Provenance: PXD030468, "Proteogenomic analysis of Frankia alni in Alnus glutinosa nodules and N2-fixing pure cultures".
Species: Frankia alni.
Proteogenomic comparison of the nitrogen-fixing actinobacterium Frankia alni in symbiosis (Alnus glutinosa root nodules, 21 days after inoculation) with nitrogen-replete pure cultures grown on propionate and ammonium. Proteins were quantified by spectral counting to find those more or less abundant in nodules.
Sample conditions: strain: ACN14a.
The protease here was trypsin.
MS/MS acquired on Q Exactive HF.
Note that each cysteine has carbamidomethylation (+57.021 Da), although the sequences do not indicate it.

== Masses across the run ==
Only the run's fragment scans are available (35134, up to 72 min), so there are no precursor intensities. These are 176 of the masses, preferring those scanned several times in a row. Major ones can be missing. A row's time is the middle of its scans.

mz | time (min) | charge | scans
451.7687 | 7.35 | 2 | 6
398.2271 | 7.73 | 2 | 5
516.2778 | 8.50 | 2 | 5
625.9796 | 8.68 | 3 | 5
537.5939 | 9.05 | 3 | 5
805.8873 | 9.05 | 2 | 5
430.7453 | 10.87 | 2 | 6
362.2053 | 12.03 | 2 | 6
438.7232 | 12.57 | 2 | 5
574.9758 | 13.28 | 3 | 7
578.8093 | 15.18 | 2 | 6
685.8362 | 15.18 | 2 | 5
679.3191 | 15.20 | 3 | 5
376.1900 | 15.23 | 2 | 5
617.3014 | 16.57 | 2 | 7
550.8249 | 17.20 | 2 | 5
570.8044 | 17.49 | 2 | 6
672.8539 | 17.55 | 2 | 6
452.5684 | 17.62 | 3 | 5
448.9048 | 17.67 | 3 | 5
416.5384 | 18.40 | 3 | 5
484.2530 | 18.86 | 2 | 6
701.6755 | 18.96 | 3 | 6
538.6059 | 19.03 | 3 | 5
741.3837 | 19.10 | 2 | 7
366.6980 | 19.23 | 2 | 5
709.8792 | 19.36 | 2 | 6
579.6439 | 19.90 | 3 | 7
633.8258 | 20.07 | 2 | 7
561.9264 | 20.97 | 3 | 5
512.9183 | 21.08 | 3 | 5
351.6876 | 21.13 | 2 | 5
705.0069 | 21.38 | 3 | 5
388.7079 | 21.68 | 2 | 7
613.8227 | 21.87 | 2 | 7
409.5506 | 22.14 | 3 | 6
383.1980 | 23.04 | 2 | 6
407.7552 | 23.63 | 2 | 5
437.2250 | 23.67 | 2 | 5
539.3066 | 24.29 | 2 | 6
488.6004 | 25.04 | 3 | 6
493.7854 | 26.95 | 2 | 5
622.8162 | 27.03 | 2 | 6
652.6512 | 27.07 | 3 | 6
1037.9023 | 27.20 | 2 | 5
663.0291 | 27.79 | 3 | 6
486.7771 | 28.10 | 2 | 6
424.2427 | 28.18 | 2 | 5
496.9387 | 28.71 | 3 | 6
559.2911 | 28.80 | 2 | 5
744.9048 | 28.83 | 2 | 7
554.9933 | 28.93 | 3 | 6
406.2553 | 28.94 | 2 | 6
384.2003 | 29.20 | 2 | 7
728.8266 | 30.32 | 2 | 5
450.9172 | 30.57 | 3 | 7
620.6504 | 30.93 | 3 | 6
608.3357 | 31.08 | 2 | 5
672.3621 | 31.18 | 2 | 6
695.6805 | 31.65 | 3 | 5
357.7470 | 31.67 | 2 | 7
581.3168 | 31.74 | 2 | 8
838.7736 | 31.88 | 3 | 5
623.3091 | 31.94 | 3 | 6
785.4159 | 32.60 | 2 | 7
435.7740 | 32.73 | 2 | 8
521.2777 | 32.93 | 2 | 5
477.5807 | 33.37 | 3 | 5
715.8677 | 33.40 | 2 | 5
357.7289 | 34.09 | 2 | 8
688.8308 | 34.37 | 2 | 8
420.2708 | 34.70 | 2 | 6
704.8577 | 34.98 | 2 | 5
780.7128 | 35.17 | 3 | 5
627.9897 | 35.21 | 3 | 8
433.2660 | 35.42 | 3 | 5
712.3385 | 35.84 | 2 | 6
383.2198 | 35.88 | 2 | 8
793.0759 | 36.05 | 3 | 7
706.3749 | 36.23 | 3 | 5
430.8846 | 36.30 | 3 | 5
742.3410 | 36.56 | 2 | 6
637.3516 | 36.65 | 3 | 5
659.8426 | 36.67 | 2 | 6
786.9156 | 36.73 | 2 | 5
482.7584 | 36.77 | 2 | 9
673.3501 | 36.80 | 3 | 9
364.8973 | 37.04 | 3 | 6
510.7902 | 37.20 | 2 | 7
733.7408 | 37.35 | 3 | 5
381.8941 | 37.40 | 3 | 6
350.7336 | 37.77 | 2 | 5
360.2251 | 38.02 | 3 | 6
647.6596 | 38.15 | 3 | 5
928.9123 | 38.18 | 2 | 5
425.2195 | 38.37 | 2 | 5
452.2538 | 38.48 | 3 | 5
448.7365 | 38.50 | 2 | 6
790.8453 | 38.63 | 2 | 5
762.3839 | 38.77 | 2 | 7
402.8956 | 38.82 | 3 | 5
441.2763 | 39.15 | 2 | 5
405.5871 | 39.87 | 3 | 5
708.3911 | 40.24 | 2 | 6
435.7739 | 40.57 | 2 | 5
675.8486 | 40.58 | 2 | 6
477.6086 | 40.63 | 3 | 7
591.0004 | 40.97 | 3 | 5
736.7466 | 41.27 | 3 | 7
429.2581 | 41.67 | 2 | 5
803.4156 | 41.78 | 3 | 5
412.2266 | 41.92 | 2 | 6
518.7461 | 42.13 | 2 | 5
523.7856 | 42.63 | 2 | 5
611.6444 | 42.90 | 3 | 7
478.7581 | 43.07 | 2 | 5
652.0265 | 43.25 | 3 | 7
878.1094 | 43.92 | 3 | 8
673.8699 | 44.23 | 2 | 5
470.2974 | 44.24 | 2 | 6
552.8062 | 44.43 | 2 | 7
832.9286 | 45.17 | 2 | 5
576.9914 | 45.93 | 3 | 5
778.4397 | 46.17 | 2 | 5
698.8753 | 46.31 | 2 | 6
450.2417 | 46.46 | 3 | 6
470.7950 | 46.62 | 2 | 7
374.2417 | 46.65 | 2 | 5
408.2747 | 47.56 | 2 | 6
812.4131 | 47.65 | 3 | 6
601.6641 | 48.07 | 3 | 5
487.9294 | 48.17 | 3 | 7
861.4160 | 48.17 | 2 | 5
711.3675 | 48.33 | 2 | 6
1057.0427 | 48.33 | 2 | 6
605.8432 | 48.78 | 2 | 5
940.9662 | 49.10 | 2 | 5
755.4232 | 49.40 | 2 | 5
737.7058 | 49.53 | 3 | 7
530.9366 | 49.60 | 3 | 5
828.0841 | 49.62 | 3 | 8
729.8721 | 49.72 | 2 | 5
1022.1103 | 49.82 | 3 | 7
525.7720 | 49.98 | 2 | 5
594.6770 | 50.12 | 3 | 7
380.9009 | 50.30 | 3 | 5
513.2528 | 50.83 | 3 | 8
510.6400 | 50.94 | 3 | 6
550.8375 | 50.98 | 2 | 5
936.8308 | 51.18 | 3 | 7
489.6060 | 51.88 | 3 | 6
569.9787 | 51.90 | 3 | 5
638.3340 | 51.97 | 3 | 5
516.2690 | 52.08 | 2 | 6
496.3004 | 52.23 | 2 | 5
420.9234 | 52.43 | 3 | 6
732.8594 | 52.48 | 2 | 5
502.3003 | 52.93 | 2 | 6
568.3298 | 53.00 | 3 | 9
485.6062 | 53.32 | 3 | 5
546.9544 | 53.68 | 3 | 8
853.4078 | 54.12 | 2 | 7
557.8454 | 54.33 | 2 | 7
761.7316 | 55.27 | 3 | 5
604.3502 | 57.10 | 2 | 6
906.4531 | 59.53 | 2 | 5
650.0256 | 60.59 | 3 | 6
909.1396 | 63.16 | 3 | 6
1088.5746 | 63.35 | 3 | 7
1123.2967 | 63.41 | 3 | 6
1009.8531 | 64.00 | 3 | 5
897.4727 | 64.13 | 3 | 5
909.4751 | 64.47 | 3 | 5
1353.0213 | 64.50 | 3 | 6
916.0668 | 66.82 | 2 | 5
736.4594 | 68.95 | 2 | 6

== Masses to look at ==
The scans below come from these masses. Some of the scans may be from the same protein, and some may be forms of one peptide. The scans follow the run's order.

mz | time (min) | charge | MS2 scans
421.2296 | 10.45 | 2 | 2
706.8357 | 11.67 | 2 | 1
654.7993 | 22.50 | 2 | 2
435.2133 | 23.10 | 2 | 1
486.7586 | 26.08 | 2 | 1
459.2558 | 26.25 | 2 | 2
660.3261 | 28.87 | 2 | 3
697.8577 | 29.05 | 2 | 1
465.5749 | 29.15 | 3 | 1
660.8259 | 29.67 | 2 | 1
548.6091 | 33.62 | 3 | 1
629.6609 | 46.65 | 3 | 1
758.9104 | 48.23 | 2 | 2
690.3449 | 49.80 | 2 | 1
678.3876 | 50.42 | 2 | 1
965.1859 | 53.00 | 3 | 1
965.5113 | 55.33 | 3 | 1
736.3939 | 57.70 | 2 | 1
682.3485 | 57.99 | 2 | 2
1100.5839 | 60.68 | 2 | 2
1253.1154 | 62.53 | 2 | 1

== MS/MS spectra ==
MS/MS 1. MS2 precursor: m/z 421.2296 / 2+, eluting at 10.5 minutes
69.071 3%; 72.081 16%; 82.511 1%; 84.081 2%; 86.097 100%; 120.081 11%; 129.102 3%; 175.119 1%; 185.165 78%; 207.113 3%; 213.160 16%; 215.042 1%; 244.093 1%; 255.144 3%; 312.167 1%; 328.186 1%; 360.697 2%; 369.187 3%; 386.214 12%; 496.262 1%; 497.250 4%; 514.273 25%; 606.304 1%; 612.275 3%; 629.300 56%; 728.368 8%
Assignment: IVDQGGPR, probability 0.99
Protein: Transcriptional regulator (FRAAL0711, Q0RSS5)
Fragment matches: 86.097 imm(L/I) | 185.165 a2+ | 629.300 y6+ | 514.273 y5+ | 72.081 imm(V) | 213.160 b2+ | 386.214 y4+ | 728.368 y7+ | 497.250 y5-NH3+ | 255.144 y2-NH3+ | 369.187 y4-NH3+ | 612.275 y6-NH3+ | 328.186 b3+ | 244.093 internal DQ | 175.119 y1+ | 312.167 y3-NH3+

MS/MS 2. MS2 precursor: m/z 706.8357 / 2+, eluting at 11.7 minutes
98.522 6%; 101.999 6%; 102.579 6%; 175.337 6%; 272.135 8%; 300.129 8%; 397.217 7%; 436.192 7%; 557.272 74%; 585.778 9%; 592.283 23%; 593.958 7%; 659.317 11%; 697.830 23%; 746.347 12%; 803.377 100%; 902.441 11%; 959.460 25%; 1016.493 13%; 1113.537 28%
Assignment: GGAGGPGGVGSGGGAGANR, probability 0.90
Protein: Transcriptional accessory protein (FRAAL0492, Q0RTD4)
Fragment matches: 803.377 y10+ | 557.272 y14++ | 1113.537 y14+ | 959.460 y12+ | 592.283 b9-H2O+ | 697.830 prec-H2O++ | 1016.493 y13+ | 746.347 y9+ | 659.317 y8+ | 902.441 y11+ | 585.778 y15++ | 300.129 b5+ | 272.135 y2-NH3+ | 436.192 b7-H2O+

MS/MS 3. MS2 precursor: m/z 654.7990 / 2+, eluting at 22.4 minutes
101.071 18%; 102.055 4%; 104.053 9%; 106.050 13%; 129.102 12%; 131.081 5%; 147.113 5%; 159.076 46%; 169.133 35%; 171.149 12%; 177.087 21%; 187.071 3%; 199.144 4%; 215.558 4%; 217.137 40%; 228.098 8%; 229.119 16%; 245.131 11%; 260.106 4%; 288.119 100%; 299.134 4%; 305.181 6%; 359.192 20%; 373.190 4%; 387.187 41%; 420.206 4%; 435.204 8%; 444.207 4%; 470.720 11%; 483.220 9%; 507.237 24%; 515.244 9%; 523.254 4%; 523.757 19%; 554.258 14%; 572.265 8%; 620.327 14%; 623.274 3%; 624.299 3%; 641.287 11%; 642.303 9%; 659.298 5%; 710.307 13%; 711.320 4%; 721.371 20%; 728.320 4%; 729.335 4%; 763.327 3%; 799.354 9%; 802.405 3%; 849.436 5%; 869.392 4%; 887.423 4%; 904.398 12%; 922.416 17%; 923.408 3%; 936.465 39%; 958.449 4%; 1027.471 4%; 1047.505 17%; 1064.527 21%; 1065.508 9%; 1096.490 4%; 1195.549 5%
Assignment: TGEVPSASGTASSAS, probability 0.99
Protein: Ribose/galactose isomerase (FRAAL1862, Q0RPL9)
Fragment matches: 288.119 b3+ | 159.076 b2+ | 387.187 b4+ | 177.087 y2+ | 359.192 a4+ | 922.416 y11+ | 106.050 y1+ | 904.398 y11-H2O+ | 642.303 b7+ | 131.081 a2+ | 1027.471 b12-H2O+ | 102.055 imm(E) | 869.392 b10-H2O+ | 729.335 b8+ | 958.449 b11+ | 624.299 b7-H2O+

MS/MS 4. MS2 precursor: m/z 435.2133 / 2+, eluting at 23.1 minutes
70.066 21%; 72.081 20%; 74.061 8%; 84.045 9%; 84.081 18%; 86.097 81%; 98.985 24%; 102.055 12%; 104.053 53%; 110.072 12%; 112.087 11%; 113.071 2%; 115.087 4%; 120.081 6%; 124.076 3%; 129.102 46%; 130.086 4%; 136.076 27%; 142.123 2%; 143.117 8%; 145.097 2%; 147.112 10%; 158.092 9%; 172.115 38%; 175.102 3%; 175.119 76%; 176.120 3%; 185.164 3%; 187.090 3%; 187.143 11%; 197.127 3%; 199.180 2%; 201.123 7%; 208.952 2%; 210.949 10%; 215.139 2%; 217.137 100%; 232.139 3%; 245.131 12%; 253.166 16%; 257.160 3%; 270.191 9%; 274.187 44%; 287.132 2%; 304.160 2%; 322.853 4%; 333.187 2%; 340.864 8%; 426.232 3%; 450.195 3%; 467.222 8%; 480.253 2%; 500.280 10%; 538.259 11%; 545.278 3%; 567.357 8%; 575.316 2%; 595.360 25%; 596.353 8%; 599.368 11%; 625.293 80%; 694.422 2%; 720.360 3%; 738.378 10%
Assignment: MLSAYER, probability 0.99
Protein: Ribose/galactose isomerase (FRAAL1862, Q0RPL9)
Fragment matches: 217.137 a2+ | 86.097 imm(L/I) | 625.293 y5+ | 175.119 y1+ | 104.053 imm(M) | 136.076 imm(Y) | 102.055 imm(E) | 245.131 b2+ | 112.087 imm(R-NH3) | 538.259 y4+ | 738.378 y6+ | 84.045 imm(E-H2O) | 158.092 y1-NH3+ | 467.222 y3+ | 201.123 internal LS | 176.120 y1+ isotope | 720.360 y6-H2O+ | 450.195 y3-NH3+ | 287.132 y2-NH3+ | 304.160 y2+

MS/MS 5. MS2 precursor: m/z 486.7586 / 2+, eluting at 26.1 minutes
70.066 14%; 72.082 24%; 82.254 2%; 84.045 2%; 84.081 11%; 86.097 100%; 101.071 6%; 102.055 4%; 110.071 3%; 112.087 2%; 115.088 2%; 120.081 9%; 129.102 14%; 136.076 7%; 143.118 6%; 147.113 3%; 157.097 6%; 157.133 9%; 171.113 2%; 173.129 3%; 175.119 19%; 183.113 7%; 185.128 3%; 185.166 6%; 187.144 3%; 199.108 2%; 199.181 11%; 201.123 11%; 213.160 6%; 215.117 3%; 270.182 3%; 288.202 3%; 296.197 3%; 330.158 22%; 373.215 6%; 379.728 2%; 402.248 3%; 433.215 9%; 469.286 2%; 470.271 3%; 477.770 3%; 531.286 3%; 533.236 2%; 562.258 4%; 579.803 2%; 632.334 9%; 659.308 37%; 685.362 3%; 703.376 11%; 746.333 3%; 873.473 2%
Assignment: none found
Seems to contain ions of: VGLATEVQR/2 at m/z 486.78, with 157.097 b2+ | 175.119 y1+ | 270.182 b3+ | 402.248 y3+ | 531.286 y4+ | 632.334 y5+ | 703.376 y6+ | 873.473 y8+

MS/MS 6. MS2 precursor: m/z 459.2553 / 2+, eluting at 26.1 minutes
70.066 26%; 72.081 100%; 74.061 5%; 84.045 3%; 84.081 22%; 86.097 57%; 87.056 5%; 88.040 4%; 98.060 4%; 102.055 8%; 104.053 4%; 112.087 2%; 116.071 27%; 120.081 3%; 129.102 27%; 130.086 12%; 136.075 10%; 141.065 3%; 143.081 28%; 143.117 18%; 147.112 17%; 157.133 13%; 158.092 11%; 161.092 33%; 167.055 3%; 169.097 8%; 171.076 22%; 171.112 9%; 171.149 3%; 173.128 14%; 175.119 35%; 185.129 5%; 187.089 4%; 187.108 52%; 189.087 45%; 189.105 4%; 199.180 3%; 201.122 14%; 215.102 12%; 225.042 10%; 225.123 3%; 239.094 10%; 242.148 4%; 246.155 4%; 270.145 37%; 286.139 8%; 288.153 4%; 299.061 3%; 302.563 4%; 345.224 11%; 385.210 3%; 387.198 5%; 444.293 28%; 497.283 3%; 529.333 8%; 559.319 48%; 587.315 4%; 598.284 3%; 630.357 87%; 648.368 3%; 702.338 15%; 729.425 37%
Assignment: STVADVVAR, probability 0.99
Protein: Transcriptional regulator (FRAAL0711, Q0RSS5)
Fragment matches: 72.081 imm(V) | 630.357 y6+ | 187.108 internal DV-CO | 559.319 y5+ | 189.087 b2+ | 270.145 b3-H2O+ | 729.425 y7+ | 175.119 y1+ | 161.092 a2+ | 444.293 y4+ | 171.076 b2-H2O+ | 143.117 internal VA-CO | 173.128 internal TV-CO | 201.122 internal TV | 215.102 internal DV | 345.224 y3+ | 158.092 y1-NH3+ | 171.112 internal VA | 286.139 internal VAD | 74.061 imm(T) | 288.153 b3+ | 246.155 y2+ | 88.040 imm(D) | 385.210 internal VADV | 112.087 imm(R-NH3)

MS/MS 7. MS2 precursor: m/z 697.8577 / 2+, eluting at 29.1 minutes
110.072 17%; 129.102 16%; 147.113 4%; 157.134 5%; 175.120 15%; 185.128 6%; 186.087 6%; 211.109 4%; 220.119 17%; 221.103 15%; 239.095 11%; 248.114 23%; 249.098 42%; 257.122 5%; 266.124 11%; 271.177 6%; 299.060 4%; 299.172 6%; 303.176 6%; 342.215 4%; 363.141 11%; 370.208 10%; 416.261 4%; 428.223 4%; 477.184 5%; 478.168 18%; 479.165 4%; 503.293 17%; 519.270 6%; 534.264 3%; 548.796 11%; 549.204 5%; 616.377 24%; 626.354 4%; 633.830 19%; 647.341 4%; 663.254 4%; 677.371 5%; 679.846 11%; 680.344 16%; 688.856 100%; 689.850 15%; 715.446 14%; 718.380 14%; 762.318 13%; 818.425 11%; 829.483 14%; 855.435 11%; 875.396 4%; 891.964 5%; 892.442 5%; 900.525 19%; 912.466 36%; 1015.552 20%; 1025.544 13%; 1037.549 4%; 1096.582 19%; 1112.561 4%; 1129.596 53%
Assignment: QHNDANVLSLGAR, probability 0.99
Protein: Ribose/galactose isomerase (FRAAL1862, Q0RPL9)
Fragment matches: 688.856 prec-H2O++ | 1129.596 y11+ | 249.098 b2-NH3+ | 616.377 y6+ | 248.114 b2-H2O+ | 1015.552 y10+ | 633.830 y12++ | 900.525 y9+ | 478.168 b4-NH3+ | 110.072 imm(H) | 503.293 y5+ | 175.120 y1+ | 715.446 y7+ | 829.483 y8+ | 762.318 b7-NH3+ | 266.124 b2+ | 363.141 b3-NH3+ | 303.176 y3+ | 549.204 b5-NH3+ | 477.184 b4-H2O+ | 416.261 y4+ | 1112.561 y11-NH3+ | 875.396 b8-NH3+ | 663.254 b6-NH3+
Probably mixed in: GGAIALGHALGGSGTR/2 at m/z 697.88, with 186.087 b3+ | 299.172 b4+ | 370.208 b5+ | 534.264 y6+ | 677.371 b8+ | 718.380 y8+ | 912.466 y10+ | 1025.544 y11+ | 1096.582 y12+

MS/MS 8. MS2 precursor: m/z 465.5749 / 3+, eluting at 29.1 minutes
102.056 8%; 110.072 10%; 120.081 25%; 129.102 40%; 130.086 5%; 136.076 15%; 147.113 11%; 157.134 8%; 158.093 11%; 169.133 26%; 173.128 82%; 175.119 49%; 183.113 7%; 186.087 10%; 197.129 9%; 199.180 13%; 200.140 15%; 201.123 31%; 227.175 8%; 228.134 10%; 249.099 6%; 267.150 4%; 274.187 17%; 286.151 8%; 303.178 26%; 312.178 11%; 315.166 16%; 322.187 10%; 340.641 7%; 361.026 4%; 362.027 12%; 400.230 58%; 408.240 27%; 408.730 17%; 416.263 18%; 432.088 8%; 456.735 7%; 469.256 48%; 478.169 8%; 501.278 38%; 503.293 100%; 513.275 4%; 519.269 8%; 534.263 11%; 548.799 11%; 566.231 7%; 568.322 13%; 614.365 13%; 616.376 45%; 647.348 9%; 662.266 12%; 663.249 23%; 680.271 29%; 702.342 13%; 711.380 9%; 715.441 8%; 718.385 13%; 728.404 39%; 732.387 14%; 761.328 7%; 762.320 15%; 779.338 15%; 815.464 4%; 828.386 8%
Same neutral mass as scan 7, at another charge and at about the same time. The peaks in common include scan 7's y1+, y3+, y4+, y5+, y6+ and y7+.
Assignment: QHNDANVLSLGAR, probability 0.99
Protein: Ribose/galactose isomerase (FRAAL1862, Q0RPL9)
Fragment matches: 503.293 y5+ | 175.119 y1+ | 616.376 y6+ | 680.271 b6+ | 303.178 y3+ | 663.249 b6-NH3+ | 416.263 y4+ | 762.320 b7-NH3+ | 779.338 b7+ | 662.266 b6-H2O+ | 158.093 y1-NH3+ | 110.072 imm(H) | 478.169 b4-NH3+ | 286.151 y3-NH3+ | 715.441 y7+ | 340.641 b6++ | 761.328 b7-H2O+ | 566.231 b5+ | 249.099 b2-NH3+

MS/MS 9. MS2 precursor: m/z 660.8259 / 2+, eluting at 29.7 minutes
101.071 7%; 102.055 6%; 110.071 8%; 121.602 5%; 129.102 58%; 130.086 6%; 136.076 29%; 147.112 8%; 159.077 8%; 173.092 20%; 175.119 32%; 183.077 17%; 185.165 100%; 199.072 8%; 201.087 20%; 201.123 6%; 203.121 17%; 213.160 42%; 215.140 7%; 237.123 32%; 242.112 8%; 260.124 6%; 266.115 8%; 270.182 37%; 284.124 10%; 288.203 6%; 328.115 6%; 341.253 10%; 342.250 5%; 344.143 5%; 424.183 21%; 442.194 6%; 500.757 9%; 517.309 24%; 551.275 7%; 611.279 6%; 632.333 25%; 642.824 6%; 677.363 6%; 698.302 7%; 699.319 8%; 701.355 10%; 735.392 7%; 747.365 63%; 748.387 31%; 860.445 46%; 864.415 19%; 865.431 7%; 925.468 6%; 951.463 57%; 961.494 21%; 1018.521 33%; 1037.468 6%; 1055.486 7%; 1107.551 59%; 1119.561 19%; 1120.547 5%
Assignment: EATGTLDDTQLR with an M+1 precursor, probability 0.99
Protein: Transcriptional accessory protein (FRAAL0492, Q0RTD4)
Fragment matches: 747.365 y6+ | 860.445 y7+ | 1018.521 y9+ | 175.119 y1+ | 632.333 y5+ | 517.309 y4+ | 961.494 y8+ | 201.087 b2+ | 173.092 a2+ | 1119.561 y10+ | 183.077 b2-H2O+ | 284.124 b3-H2O+ | 500.757 y9-H2O++ | 242.112 internal TGT-H2O | 101.071 imm(Q) | 551.275 y10-H2O++ | 260.124 internal TGT | 442.194 b5-H2O+ | 288.203 y2+ | 102.055 a1+ | 344.143 internal LDD

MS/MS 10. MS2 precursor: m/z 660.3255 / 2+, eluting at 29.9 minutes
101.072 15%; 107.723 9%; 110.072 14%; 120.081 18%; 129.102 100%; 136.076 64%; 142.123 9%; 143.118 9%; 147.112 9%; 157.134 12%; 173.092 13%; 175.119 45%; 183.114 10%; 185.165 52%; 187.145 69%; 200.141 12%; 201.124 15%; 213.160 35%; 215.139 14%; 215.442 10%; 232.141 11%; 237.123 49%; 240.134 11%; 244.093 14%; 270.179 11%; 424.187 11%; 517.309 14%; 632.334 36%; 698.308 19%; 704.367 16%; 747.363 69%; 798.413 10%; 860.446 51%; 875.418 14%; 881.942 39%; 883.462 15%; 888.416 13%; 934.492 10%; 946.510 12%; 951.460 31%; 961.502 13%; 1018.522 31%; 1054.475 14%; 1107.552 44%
Assignment: EATGTLDDTQLR, probability 0.99
Protein: Transcriptional accessory protein (FRAAL0492, Q0RTD4)
Fragment matches: 747.363 y6+ | 860.446 y7+ | 175.119 y1+ | 632.334 y5+ | 1018.522 y9+ | 101.072 imm(Q) | 517.309 y4+ | 961.502 y8+ | 173.092 a2+

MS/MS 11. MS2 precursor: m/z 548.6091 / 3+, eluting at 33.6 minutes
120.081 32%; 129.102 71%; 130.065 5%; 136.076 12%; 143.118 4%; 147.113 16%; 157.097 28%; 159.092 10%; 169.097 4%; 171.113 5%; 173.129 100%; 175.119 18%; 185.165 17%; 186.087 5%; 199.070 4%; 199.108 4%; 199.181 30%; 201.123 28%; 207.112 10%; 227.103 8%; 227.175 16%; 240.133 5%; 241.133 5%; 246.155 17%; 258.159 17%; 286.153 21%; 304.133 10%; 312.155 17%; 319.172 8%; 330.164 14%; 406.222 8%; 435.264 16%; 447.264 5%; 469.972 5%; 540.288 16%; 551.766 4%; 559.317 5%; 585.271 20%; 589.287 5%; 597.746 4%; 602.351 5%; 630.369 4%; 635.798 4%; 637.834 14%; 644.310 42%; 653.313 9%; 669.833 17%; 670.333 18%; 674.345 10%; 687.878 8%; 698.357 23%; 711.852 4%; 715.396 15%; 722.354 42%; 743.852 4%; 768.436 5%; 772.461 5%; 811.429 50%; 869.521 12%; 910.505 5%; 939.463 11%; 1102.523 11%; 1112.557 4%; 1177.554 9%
Assignment: SIGVGQYQHDLAEAR, probability 0.99
Protein: Transcriptional accessory protein (FRAAL0492, Q0RTD4)
Fragment matches: 173.129 a2+ | 722.354 y13++ | 644.310 y11++ | 201.123 b2+ | 175.119 y1+ | 246.155 y2+ | 136.076 imm(Y) | 939.463 y8+ | 1102.523 y9+ | 674.345 y6+ | 240.133 b3-H2O+ | 559.317 y5+ | 551.766 y9++ | 635.798 y11-NH3++

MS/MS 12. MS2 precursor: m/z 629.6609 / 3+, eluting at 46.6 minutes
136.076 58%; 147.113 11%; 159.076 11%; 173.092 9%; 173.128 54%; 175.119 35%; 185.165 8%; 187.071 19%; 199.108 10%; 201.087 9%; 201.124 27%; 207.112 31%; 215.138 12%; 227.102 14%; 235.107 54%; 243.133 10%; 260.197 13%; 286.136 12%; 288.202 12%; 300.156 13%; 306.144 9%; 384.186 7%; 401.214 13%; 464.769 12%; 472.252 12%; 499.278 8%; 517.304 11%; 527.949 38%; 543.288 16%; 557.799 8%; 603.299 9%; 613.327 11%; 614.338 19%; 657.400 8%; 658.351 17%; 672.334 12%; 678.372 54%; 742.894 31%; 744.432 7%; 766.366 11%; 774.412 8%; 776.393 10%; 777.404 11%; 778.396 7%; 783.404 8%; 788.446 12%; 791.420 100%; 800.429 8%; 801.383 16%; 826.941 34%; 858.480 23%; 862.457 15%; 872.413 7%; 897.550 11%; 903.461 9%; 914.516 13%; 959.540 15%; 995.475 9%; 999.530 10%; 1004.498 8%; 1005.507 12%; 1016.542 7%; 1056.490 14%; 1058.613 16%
Assignment: YAAPEGALADVAELQGRR, probability 0.99
Protein: ATP phosphoribosyltransferase (hisG, Q0RBH3)
Fragment matches: 791.420 y15++ | 136.076 imm(Y) | 678.372 y13++ | 235.107 b2+ | 527.949 y15+++ | 175.119 y1+ | 826.941 y16++ | 742.894 y14++ | 207.112 a2+ | 187.071 internal EG | 614.338 y11++ | 862.457 y17++ | 227.102 internal PE | 300.156 internal LAD | 464.769 y8++ | 215.138 internal EL-CO | 159.076 internal EG-CO | 199.108 internal PE-CO | 243.133 internal EL | 173.092 internal AE-CO | 306.144 b3+ | 201.087 internal AE | 557.799 y10++ | 499.278 y4-NH3+

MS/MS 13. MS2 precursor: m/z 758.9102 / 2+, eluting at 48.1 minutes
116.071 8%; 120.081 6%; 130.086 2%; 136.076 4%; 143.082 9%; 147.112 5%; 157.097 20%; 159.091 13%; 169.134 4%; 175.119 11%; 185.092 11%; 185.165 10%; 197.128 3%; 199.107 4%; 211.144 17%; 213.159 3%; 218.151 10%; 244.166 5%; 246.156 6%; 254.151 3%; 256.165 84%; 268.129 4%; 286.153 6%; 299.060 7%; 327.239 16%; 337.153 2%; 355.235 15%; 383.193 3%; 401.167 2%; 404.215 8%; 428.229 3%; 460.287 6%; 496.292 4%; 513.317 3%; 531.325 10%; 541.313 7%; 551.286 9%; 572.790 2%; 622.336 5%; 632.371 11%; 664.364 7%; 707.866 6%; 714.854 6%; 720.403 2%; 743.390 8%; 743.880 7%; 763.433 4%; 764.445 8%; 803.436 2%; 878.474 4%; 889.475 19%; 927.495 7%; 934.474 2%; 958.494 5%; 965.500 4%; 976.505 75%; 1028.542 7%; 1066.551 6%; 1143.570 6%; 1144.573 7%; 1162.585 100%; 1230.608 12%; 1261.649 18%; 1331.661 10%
Assignment: AALVWSEQTATLAR, probability 0.99
Protein: Ribose/galactose isomerase (FRAAL1862, Q0RPL9)
Fragment matches: 1162.585 y10+ | 256.165 b3+ | 976.505 y9+ | 889.475 y8+ | 1261.649 y11+ | 327.239 a4+ | 355.235 b4+ | 159.091 imm(W) | 175.119 y1+ | 632.371 y6+ | 185.165 internal LV-CO | 531.325 y5+ | 143.082 b2+ | 1144.573 y10-H2O+ | 541.313 b5+ | 246.156 y2+ | 286.153 internal VW | 460.287 y4+ | 958.494 y9-H2O+ | 213.159 internal LV | 513.317 y5-H2O+ | 572.790 y10-H2O++

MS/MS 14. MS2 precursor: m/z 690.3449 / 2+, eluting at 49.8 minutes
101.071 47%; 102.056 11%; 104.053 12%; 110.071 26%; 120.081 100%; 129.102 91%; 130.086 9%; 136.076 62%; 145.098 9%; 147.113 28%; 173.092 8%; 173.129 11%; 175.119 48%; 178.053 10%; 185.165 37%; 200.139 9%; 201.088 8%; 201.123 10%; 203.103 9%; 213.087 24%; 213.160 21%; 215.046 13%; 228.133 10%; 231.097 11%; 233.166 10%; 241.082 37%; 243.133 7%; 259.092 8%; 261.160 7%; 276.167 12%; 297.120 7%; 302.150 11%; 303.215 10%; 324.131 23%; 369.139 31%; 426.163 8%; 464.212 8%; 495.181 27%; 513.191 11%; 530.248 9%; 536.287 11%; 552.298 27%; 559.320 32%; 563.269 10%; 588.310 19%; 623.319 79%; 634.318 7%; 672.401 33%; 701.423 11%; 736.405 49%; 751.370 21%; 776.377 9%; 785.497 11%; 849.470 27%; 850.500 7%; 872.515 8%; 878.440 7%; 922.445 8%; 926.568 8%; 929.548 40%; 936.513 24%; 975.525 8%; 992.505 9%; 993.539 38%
Assignment: EEQGSLLSM(ox)LTR, probability 0.99
Protein: Transcriptional regulator (FRAAL0711, Q0RSS5)
Fragment matches: 623.319 y5+ | 736.405 y6+ | 175.119 y1+ | 101.071 imm(Q) | 929.548 y9-CH4SO+ | 993.539 y9+ | 241.082 b2-H2O+ | 672.401 y6-CH4SO+ | 559.320 y5-CH4SO+ | 369.139 b3-H2O+ | 552.298 y10-H2O++ | 936.513 y8+ | 104.053 imm(M) | 276.167 y2+ | 231.097 a2+ | 513.191 b5-H2O+ | 536.287 y4+ | 102.056 a1+ | 259.092 b2+ | 426.163 b4-H2O+ | 872.515 y8-CH4SO+ | 975.525 y9-H2O+

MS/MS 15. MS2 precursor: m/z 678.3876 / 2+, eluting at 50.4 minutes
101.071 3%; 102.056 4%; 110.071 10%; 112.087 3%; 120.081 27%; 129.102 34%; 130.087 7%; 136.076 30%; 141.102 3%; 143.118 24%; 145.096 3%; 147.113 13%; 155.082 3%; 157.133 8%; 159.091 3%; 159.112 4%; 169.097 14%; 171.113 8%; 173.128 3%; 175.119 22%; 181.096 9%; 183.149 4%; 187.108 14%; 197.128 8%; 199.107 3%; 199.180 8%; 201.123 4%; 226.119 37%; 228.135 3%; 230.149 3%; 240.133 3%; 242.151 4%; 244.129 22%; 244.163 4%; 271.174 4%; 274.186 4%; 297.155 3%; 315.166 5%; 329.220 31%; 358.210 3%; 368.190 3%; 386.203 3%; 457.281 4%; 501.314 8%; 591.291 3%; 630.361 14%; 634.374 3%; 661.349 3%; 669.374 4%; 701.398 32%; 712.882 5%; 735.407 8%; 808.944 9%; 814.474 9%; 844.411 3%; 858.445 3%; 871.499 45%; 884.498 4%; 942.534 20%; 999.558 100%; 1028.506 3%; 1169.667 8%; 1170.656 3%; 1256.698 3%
Assignment: VSGIGAGLAENLVR, probability 0.99
Protein: Transcriptional accessory protein (FRAAL0492, Q0RTD4)
Fragment matches: 999.558 y10+ | 871.499 y8+ | 226.119 b3-H2O+ | 701.398 y6+ | 143.118 internal GI-CO | 175.119 y1+ | 244.129 b3+ | 942.534 y9+ | 187.108 b2+ | 630.361 y5+ | 169.097 b2-H2O+ | 814.474 y7+ | 171.113 internal GI | 1169.667 y12+ | 501.314 y4+ | 315.166 internal SGIG | 159.112 a2+ | 102.056 imm(E) | 242.151 internal IGA | 669.374 prec-H2O++ | 274.186 y2+ | 1256.698 y13+ | 228.135 internal NL | 112.087 imm(R-NH3)

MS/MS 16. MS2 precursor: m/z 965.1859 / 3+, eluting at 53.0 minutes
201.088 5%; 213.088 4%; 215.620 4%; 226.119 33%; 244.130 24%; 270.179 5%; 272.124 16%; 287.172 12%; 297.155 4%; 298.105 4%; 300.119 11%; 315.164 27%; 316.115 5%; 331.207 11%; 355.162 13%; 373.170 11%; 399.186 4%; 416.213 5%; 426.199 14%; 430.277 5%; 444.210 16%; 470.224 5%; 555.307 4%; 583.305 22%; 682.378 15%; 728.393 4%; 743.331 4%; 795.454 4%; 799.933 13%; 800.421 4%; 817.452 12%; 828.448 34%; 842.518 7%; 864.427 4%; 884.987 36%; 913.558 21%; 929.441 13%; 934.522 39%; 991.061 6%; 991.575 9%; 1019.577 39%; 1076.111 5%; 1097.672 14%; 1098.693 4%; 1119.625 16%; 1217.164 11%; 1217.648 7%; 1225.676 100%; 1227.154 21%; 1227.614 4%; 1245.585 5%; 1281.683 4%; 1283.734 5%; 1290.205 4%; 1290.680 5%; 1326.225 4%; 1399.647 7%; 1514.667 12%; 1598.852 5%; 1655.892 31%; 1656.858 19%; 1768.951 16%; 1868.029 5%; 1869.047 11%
Assignment: ATAAEPDSLGIVIGGSGNGEAIAANKVVGVR, probability 0.99
Protein: Ribose/galactose isomerase (FRAAL1862, Q0RPL9)
Fragment matches: 1225.676 y26++ | 1019.577 y22++ | 934.522 y20++ | 884.987 y19++ | 828.448 y18++ | 226.119 b3-H2O+ | 1655.892 y18+ | 315.164 b4+ | 244.130 b3+ | 583.305 internal PDSLGI | 913.558 y9+ | 444.210 b5+ | 1768.951 y19+ | 272.124 internal AAE | 1119.625 y24++ | 1097.672 y11+ | 426.199 b5-H2O+ | 799.933 y17++ | 287.172 a4+ | 300.119 internal PDS | 373.170 internal TAAE | 331.207 y3+ | 1869.047 y20+ isotope | 1217.164 y26-NH3++ | 842.518 y8+ | 991.061 y21++ | 201.088 internal AE | 470.224 internal PDSLG | 270.179 internal GIV | 1283.734 y13+ | 1868.029 y20+ | 430.277 y4+ | 1076.111 y23++ | 416.213 a5+ | 1598.852 y17+ | 1281.683 y27-NH3++ | 1290.205 y27++ | 213.088 internal PD | 743.331 b8+ | 297.155 b4-H2O+

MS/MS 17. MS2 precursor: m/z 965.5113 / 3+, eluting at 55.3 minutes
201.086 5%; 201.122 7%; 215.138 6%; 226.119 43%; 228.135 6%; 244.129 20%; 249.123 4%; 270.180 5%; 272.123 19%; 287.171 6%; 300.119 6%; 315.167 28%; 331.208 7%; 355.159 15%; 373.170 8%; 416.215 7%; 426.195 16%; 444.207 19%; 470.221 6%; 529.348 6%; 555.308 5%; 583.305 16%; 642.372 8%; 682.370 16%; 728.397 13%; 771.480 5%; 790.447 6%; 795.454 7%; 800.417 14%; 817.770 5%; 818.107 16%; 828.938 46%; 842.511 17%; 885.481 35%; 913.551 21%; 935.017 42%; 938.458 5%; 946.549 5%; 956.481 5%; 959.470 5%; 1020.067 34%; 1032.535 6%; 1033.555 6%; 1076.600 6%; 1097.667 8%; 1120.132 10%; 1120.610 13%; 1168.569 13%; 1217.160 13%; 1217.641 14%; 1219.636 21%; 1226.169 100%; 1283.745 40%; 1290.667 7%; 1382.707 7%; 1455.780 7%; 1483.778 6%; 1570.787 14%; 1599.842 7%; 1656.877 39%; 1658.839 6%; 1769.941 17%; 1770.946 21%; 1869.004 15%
Against scan 16, this peptide measures about 0.98 Da heavier. The peaks in common include scan 16's b3+, b4+, b5+, y3+, y8+, y9+, y11+ and y13+. Moved by the same mass, divided by the ion's charge: that scan's y17+ to 1599.842, y17++ to 800.417, y18+ to 1656.877, y18++ to 828.938, y19+ to 1769.941.
Assignment: ATAAEPDSLGIVIGGSGN(deam)GEAIAANKVVGVR, probability 0.98
Protein: Ribose/galactose isomerase (FRAAL1862, Q0RPL9)
Fragment matches: 1226.169 y26++ | 828.938 y18++ | 226.119 b3-H2O+ | 935.017 y20++ | 1283.745 y13+ | 1656.877 y18+ | 885.481 y19++ | 1020.067 y22++ | 315.167 b4+ | 1770.946 y19+ isotope | 913.551 y9+ | 244.129 b3+ | 444.207 b5+ | 272.123 internal AAE | 842.511 y8+ | 1769.941 y19+ | 426.195 b5-H2O+ | 583.305 internal PDSLGI | 1869.004 y20+ | 1217.641 y26-NH3++ | 800.417 y17++ | 1217.160 y26-H2O++ | 728.397 y15++ | 1120.132 y24++ | 1097.667 y11+ | 373.170 internal TAAE | 642.372 y13++ | 1290.667 y27++ | 1599.842 y17+ | 331.208 y3+ | 1455.780 y15+ | 201.122 internal SL | 416.215 a5+ | 300.119 internal PDS | 470.221 internal PDSLG | 529.348 y5+ | 287.171 a4+ | 228.135 internal IGG | 1076.600 y23++ | 270.180 internal GIV | 201.086 internal AE | 771.480 y7+

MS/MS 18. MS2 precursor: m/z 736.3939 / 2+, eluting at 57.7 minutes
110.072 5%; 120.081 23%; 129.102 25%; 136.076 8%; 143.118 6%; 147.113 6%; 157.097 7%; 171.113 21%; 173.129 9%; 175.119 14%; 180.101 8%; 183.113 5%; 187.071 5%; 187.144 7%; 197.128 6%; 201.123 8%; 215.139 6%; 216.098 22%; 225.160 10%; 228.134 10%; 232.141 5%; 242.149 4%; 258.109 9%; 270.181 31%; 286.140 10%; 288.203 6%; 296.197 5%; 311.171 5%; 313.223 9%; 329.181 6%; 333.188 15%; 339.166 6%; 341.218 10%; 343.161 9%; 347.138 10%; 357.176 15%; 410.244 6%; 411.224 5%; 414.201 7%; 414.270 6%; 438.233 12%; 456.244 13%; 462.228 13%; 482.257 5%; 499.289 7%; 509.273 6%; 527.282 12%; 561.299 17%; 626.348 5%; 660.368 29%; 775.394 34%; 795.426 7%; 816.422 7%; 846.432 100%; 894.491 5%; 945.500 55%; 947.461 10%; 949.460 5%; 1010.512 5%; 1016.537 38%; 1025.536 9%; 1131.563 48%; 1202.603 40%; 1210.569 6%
Assignment: LGVADAVADVVETGR, probability 0.99
Protein: ATP phosphoribosyltransferase (hisG, Q0RBH3)
Fragment matches: 846.432 y8+ | 945.500 y9+ | 1131.563 y11+ | 1202.603 y12+ | 1016.537 y10+ | 775.394 y7+ | 270.181 b3+ | 660.368 y6+ | 129.102 internal GV-CO | 171.113 b2+ | 561.299 y5+ | 333.188 y3+ | 357.176 internal VADA | 175.119 y1+ | 462.228 y4+ | 456.244 b5+ | 438.233 b5-H2O+ | 527.282 b6+ | 341.218 b4+ | 286.140 internal VAD | 228.134 internal GVA | 258.109 internal ADA | 313.223 a4+ | 343.161 internal GVAD | 157.097 internal GV | 499.289 a6+ | 143.118 a2+ | 509.273 b6-H2O+ | 232.141 y2+ | 626.348 b7+ | 187.071 internal AD | 242.149 internal AVA
Probably mixed in: TNMVMVFGEITTK/2 at m/z 735.87, with 147.113 y1+ | 216.098 b2+ | 347.138 b3+ | 795.426 y7+ | 894.491 y8+ | 1025.536 y9+

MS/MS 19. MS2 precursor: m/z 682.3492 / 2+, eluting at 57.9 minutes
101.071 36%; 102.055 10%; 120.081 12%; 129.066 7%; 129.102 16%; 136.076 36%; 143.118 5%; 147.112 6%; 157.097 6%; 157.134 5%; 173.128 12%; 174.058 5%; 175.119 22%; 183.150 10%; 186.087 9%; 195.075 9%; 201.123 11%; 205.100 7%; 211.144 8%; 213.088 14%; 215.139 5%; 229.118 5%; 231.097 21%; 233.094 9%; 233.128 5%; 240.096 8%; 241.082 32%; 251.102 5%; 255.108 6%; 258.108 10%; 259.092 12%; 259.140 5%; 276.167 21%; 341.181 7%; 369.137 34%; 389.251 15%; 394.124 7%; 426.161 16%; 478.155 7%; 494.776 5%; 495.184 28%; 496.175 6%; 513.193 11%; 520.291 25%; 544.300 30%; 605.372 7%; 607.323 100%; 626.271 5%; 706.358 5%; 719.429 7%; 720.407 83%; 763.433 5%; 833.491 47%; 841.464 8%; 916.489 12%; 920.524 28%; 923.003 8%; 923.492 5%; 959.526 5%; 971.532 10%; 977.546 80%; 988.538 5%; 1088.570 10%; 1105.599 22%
Compared with scan 14, the neutral mass is about 15.99 Da lighter. The peaks in common include scan 14's b2+, y1+ and y2+. Shifted by that mass: scan 14's y4+ to 520.291, y5+ to 607.323, y6+ to 720.407, y8+ to 920.524, y9+ to 977.546.
Assignment: EEQGSLLSMLTR, probability 0.99
Protein: Transcriptional regulator (FRAAL0711, Q0RSS5)
Fragment matches: 607.323 y5+ | 720.407 y6+ | 977.546 y9+ | 833.491 y7+ | 101.071 imm(Q) | 369.137 b3-H2O+ | 241.082 b2-H2O+ | 544.300 y10-H2O++ | 920.524 y8+ | 520.291 y4+ | 175.119 y1+ | 1105.599 y10+ | 231.097 a2+ | 276.167 y2+ | 426.161 b4-H2O+ | 389.251 y3+ | 259.092 b2+ | 173.128 internal SL-CO | 201.123 internal SL | 513.193 b5-H2O+ | 102.055 a1+ | 1088.570 y10-NH3+ | 258.108 internal EQ | 186.087 internal QG | 240.096 internal EQ-H2O | 215.139 internal LT | 259.140 y2-NH3+ | 959.526 y9-H2O+

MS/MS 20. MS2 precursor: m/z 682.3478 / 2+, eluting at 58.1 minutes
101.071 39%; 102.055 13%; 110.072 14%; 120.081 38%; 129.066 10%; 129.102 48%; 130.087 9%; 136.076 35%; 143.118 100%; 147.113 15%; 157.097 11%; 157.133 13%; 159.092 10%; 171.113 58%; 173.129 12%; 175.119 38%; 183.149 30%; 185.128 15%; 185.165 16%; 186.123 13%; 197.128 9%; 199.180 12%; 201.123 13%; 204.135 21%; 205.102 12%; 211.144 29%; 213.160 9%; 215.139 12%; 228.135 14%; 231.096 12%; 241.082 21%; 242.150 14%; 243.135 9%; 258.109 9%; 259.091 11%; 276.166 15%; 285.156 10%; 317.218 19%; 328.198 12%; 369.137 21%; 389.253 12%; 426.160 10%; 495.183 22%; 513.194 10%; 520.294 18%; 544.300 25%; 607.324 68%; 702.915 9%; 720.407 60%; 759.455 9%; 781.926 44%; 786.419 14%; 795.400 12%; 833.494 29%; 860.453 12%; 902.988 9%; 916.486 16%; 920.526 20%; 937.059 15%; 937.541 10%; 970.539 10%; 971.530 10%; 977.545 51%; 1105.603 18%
The same precursor as scan 19 and at about the same time. Recurring here: that scan's y3+, y4+, y5+, y6+, y7+, y8+, y9+ and y10+.
Assignment: EEQGSLLSMLTR, probability 0.99
Protein: Transcriptional regulator (FRAAL0711, Q0RSS5)
Fragment matches: 607.324 y5+ | 720.407 y6+ | 977.545 y9+ | 101.071 imm(Q) | 175.119 y1+ | 833.494 y7+ | 544.300 y10-H2O++ | 241.082 b2-H2O+ | 369.137 b3-H2O+ | 920.526 y8+ | 520.294 y4+ | 1105.603 y10+ | 276.166 y2+ | 102.055 a1+ | 389.253 y3+ | 231.096 a2+ | 259.091 b2+ | 426.160 b4-H2O+ | 513.194 b5-H2O+

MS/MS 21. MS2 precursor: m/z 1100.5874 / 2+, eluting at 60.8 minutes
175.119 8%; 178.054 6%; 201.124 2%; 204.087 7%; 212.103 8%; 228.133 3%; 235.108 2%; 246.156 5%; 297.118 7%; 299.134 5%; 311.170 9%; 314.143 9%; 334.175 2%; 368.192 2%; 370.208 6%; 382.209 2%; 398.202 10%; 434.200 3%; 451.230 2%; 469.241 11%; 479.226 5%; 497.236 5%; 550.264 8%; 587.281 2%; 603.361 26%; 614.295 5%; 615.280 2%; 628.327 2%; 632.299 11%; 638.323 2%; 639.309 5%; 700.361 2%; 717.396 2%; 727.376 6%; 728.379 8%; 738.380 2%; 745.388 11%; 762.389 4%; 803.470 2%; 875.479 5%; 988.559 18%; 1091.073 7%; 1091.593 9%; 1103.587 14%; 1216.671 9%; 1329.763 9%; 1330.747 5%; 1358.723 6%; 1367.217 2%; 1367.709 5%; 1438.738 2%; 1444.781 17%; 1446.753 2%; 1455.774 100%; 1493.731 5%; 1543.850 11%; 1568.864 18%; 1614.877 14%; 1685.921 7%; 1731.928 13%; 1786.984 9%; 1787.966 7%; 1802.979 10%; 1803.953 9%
Assignment: QGQVTAAVDLLDGGATVPFIAR with an M+1 precursor, probability 0.95
Protein: Transcriptional accessory protein (FRAAL0492, Q0RTD4)
Fragment matches: 603.361 y5+ | 988.559 y10+ | 1444.781 y14+ | 1103.587 y11+ | 1614.877 y16+ | 1543.850 y15+ | 1216.671 y12+ | 314.143 b3+ | 1786.984 y18+ | 1329.763 y13+ | 175.119 y1+ | 1685.921 y17+ | 297.118 b3-NH3+ | 639.309 b7-NH3+ | 246.156 y2+ | 497.236 b5-NH3+ | 738.380 b8-NH3+ | 803.470 y7+ | 638.323 b7-H2O+

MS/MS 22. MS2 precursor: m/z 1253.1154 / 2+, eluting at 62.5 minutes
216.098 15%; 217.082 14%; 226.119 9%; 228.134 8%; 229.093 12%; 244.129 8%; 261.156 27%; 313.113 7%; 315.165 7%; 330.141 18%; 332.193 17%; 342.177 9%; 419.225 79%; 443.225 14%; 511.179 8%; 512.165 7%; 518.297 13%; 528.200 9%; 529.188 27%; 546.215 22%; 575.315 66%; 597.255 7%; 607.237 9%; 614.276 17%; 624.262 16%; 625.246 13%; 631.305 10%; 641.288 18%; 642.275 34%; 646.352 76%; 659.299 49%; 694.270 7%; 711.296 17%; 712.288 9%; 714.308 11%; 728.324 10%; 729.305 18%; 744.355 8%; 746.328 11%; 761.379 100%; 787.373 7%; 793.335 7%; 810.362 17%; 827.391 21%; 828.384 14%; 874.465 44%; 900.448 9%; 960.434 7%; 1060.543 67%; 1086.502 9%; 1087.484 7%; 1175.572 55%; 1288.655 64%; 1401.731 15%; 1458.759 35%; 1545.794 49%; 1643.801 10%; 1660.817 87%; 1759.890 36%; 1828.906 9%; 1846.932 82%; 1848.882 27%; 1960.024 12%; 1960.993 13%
Assignment: no confident match

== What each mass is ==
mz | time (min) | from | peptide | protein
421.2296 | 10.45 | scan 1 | IVDQGGPR | Transcriptional regulator (Q0RSS5)
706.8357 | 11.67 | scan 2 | GGAGGPGGVGSGGGAGANR | Transcriptional accessory protein (Q0RTD4)
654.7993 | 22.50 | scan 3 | TGEVPSASGTASSAS | Ribose/galactose isomerase (Q0RPL9)
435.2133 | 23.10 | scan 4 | MLSAYER | Ribose/galactose isomerase (Q0RPL9)
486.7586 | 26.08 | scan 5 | unlabelled | -
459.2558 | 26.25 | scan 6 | STVADVVAR | Transcriptional regulator (Q0RSS5)
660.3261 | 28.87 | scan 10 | EATGTLDDTQLR | Transcriptional accessory protein (Q0RTD4)
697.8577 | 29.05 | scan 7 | QHNDANVLSLGAR | Ribose/galactose isomerase (Q0RPL9)
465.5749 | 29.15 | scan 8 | QHNDANVLSLGAR | Ribose/galactose isomerase (Q0RPL9)
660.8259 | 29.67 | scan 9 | EATGTLDDTQLR with an M+1 precursor | Transcriptional accessory protein (Q0RTD4)
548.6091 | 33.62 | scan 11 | SIGVGQYQHDLAEAR | Transcriptional accessory protein (Q0RTD4)
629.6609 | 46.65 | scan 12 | YAAPEGALADVAELQGRR | hisG
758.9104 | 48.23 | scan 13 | AALVWSEQTATLAR | Ribose/galactose isomerase (Q0RPL9)
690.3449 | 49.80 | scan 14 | EEQGSLLSM(ox)LTR | Transcriptional regulator (Q0RSS5)
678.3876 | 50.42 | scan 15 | VSGIGAGLAENLVR | Transcriptional accessory protein (Q0RTD4)
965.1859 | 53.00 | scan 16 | ATAAEPDSLGIVIGGSGNGEAIAANKVVGVR | Ribose/galactose isomerase (Q0RPL9)
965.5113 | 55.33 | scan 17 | ATAAEPDSLGIVIGGSGN(deam)GEAIAANKVVGVR | Ribose/galactose isomerase (Q0RPL9)
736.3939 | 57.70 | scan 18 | LGVADAVADVVETGR | hisG
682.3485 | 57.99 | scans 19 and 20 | EEQGSLLSMLTR | Transcriptional regulator (Q0RSS5)
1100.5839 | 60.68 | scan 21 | QGQVTAAVDLLDGGATVPFIAR with an M+1 precursor | Transcriptional accessory protein (Q0RTD4)
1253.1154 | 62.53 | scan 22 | unlabelled | -

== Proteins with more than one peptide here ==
- Scans 1, 6, 14, 19 and 20: 3 peptides of Transcriptional regulator (FRAAL0711, Q0RSS5). These scans cover residues 59-67 and 119-138 of its 138 residues.
- Scans 2, 9, 10, 11, 15 and 21: 5 peptides of Transcriptional accessory protein (FRAAL0492, Q0RTD4). These scans cover residues 23-44, 48-59, 475-489, 520-533 and 826-844 of its 895 residues.
- Scans 3, 4, 7, 8, 13, 16 and 17: 5 peptides of Ribose/galactose isomerase (FRAAL1862, Q0RPL9). These scans cover residues 31-88 and 119-140 of its 140 residues.
- Scans 12 and 18: 2 peptides of ATP phosphoribosyltransferase (hisG, Q0RBH3). These scans cover residues 96-113 and 149-163 of its 284 residues.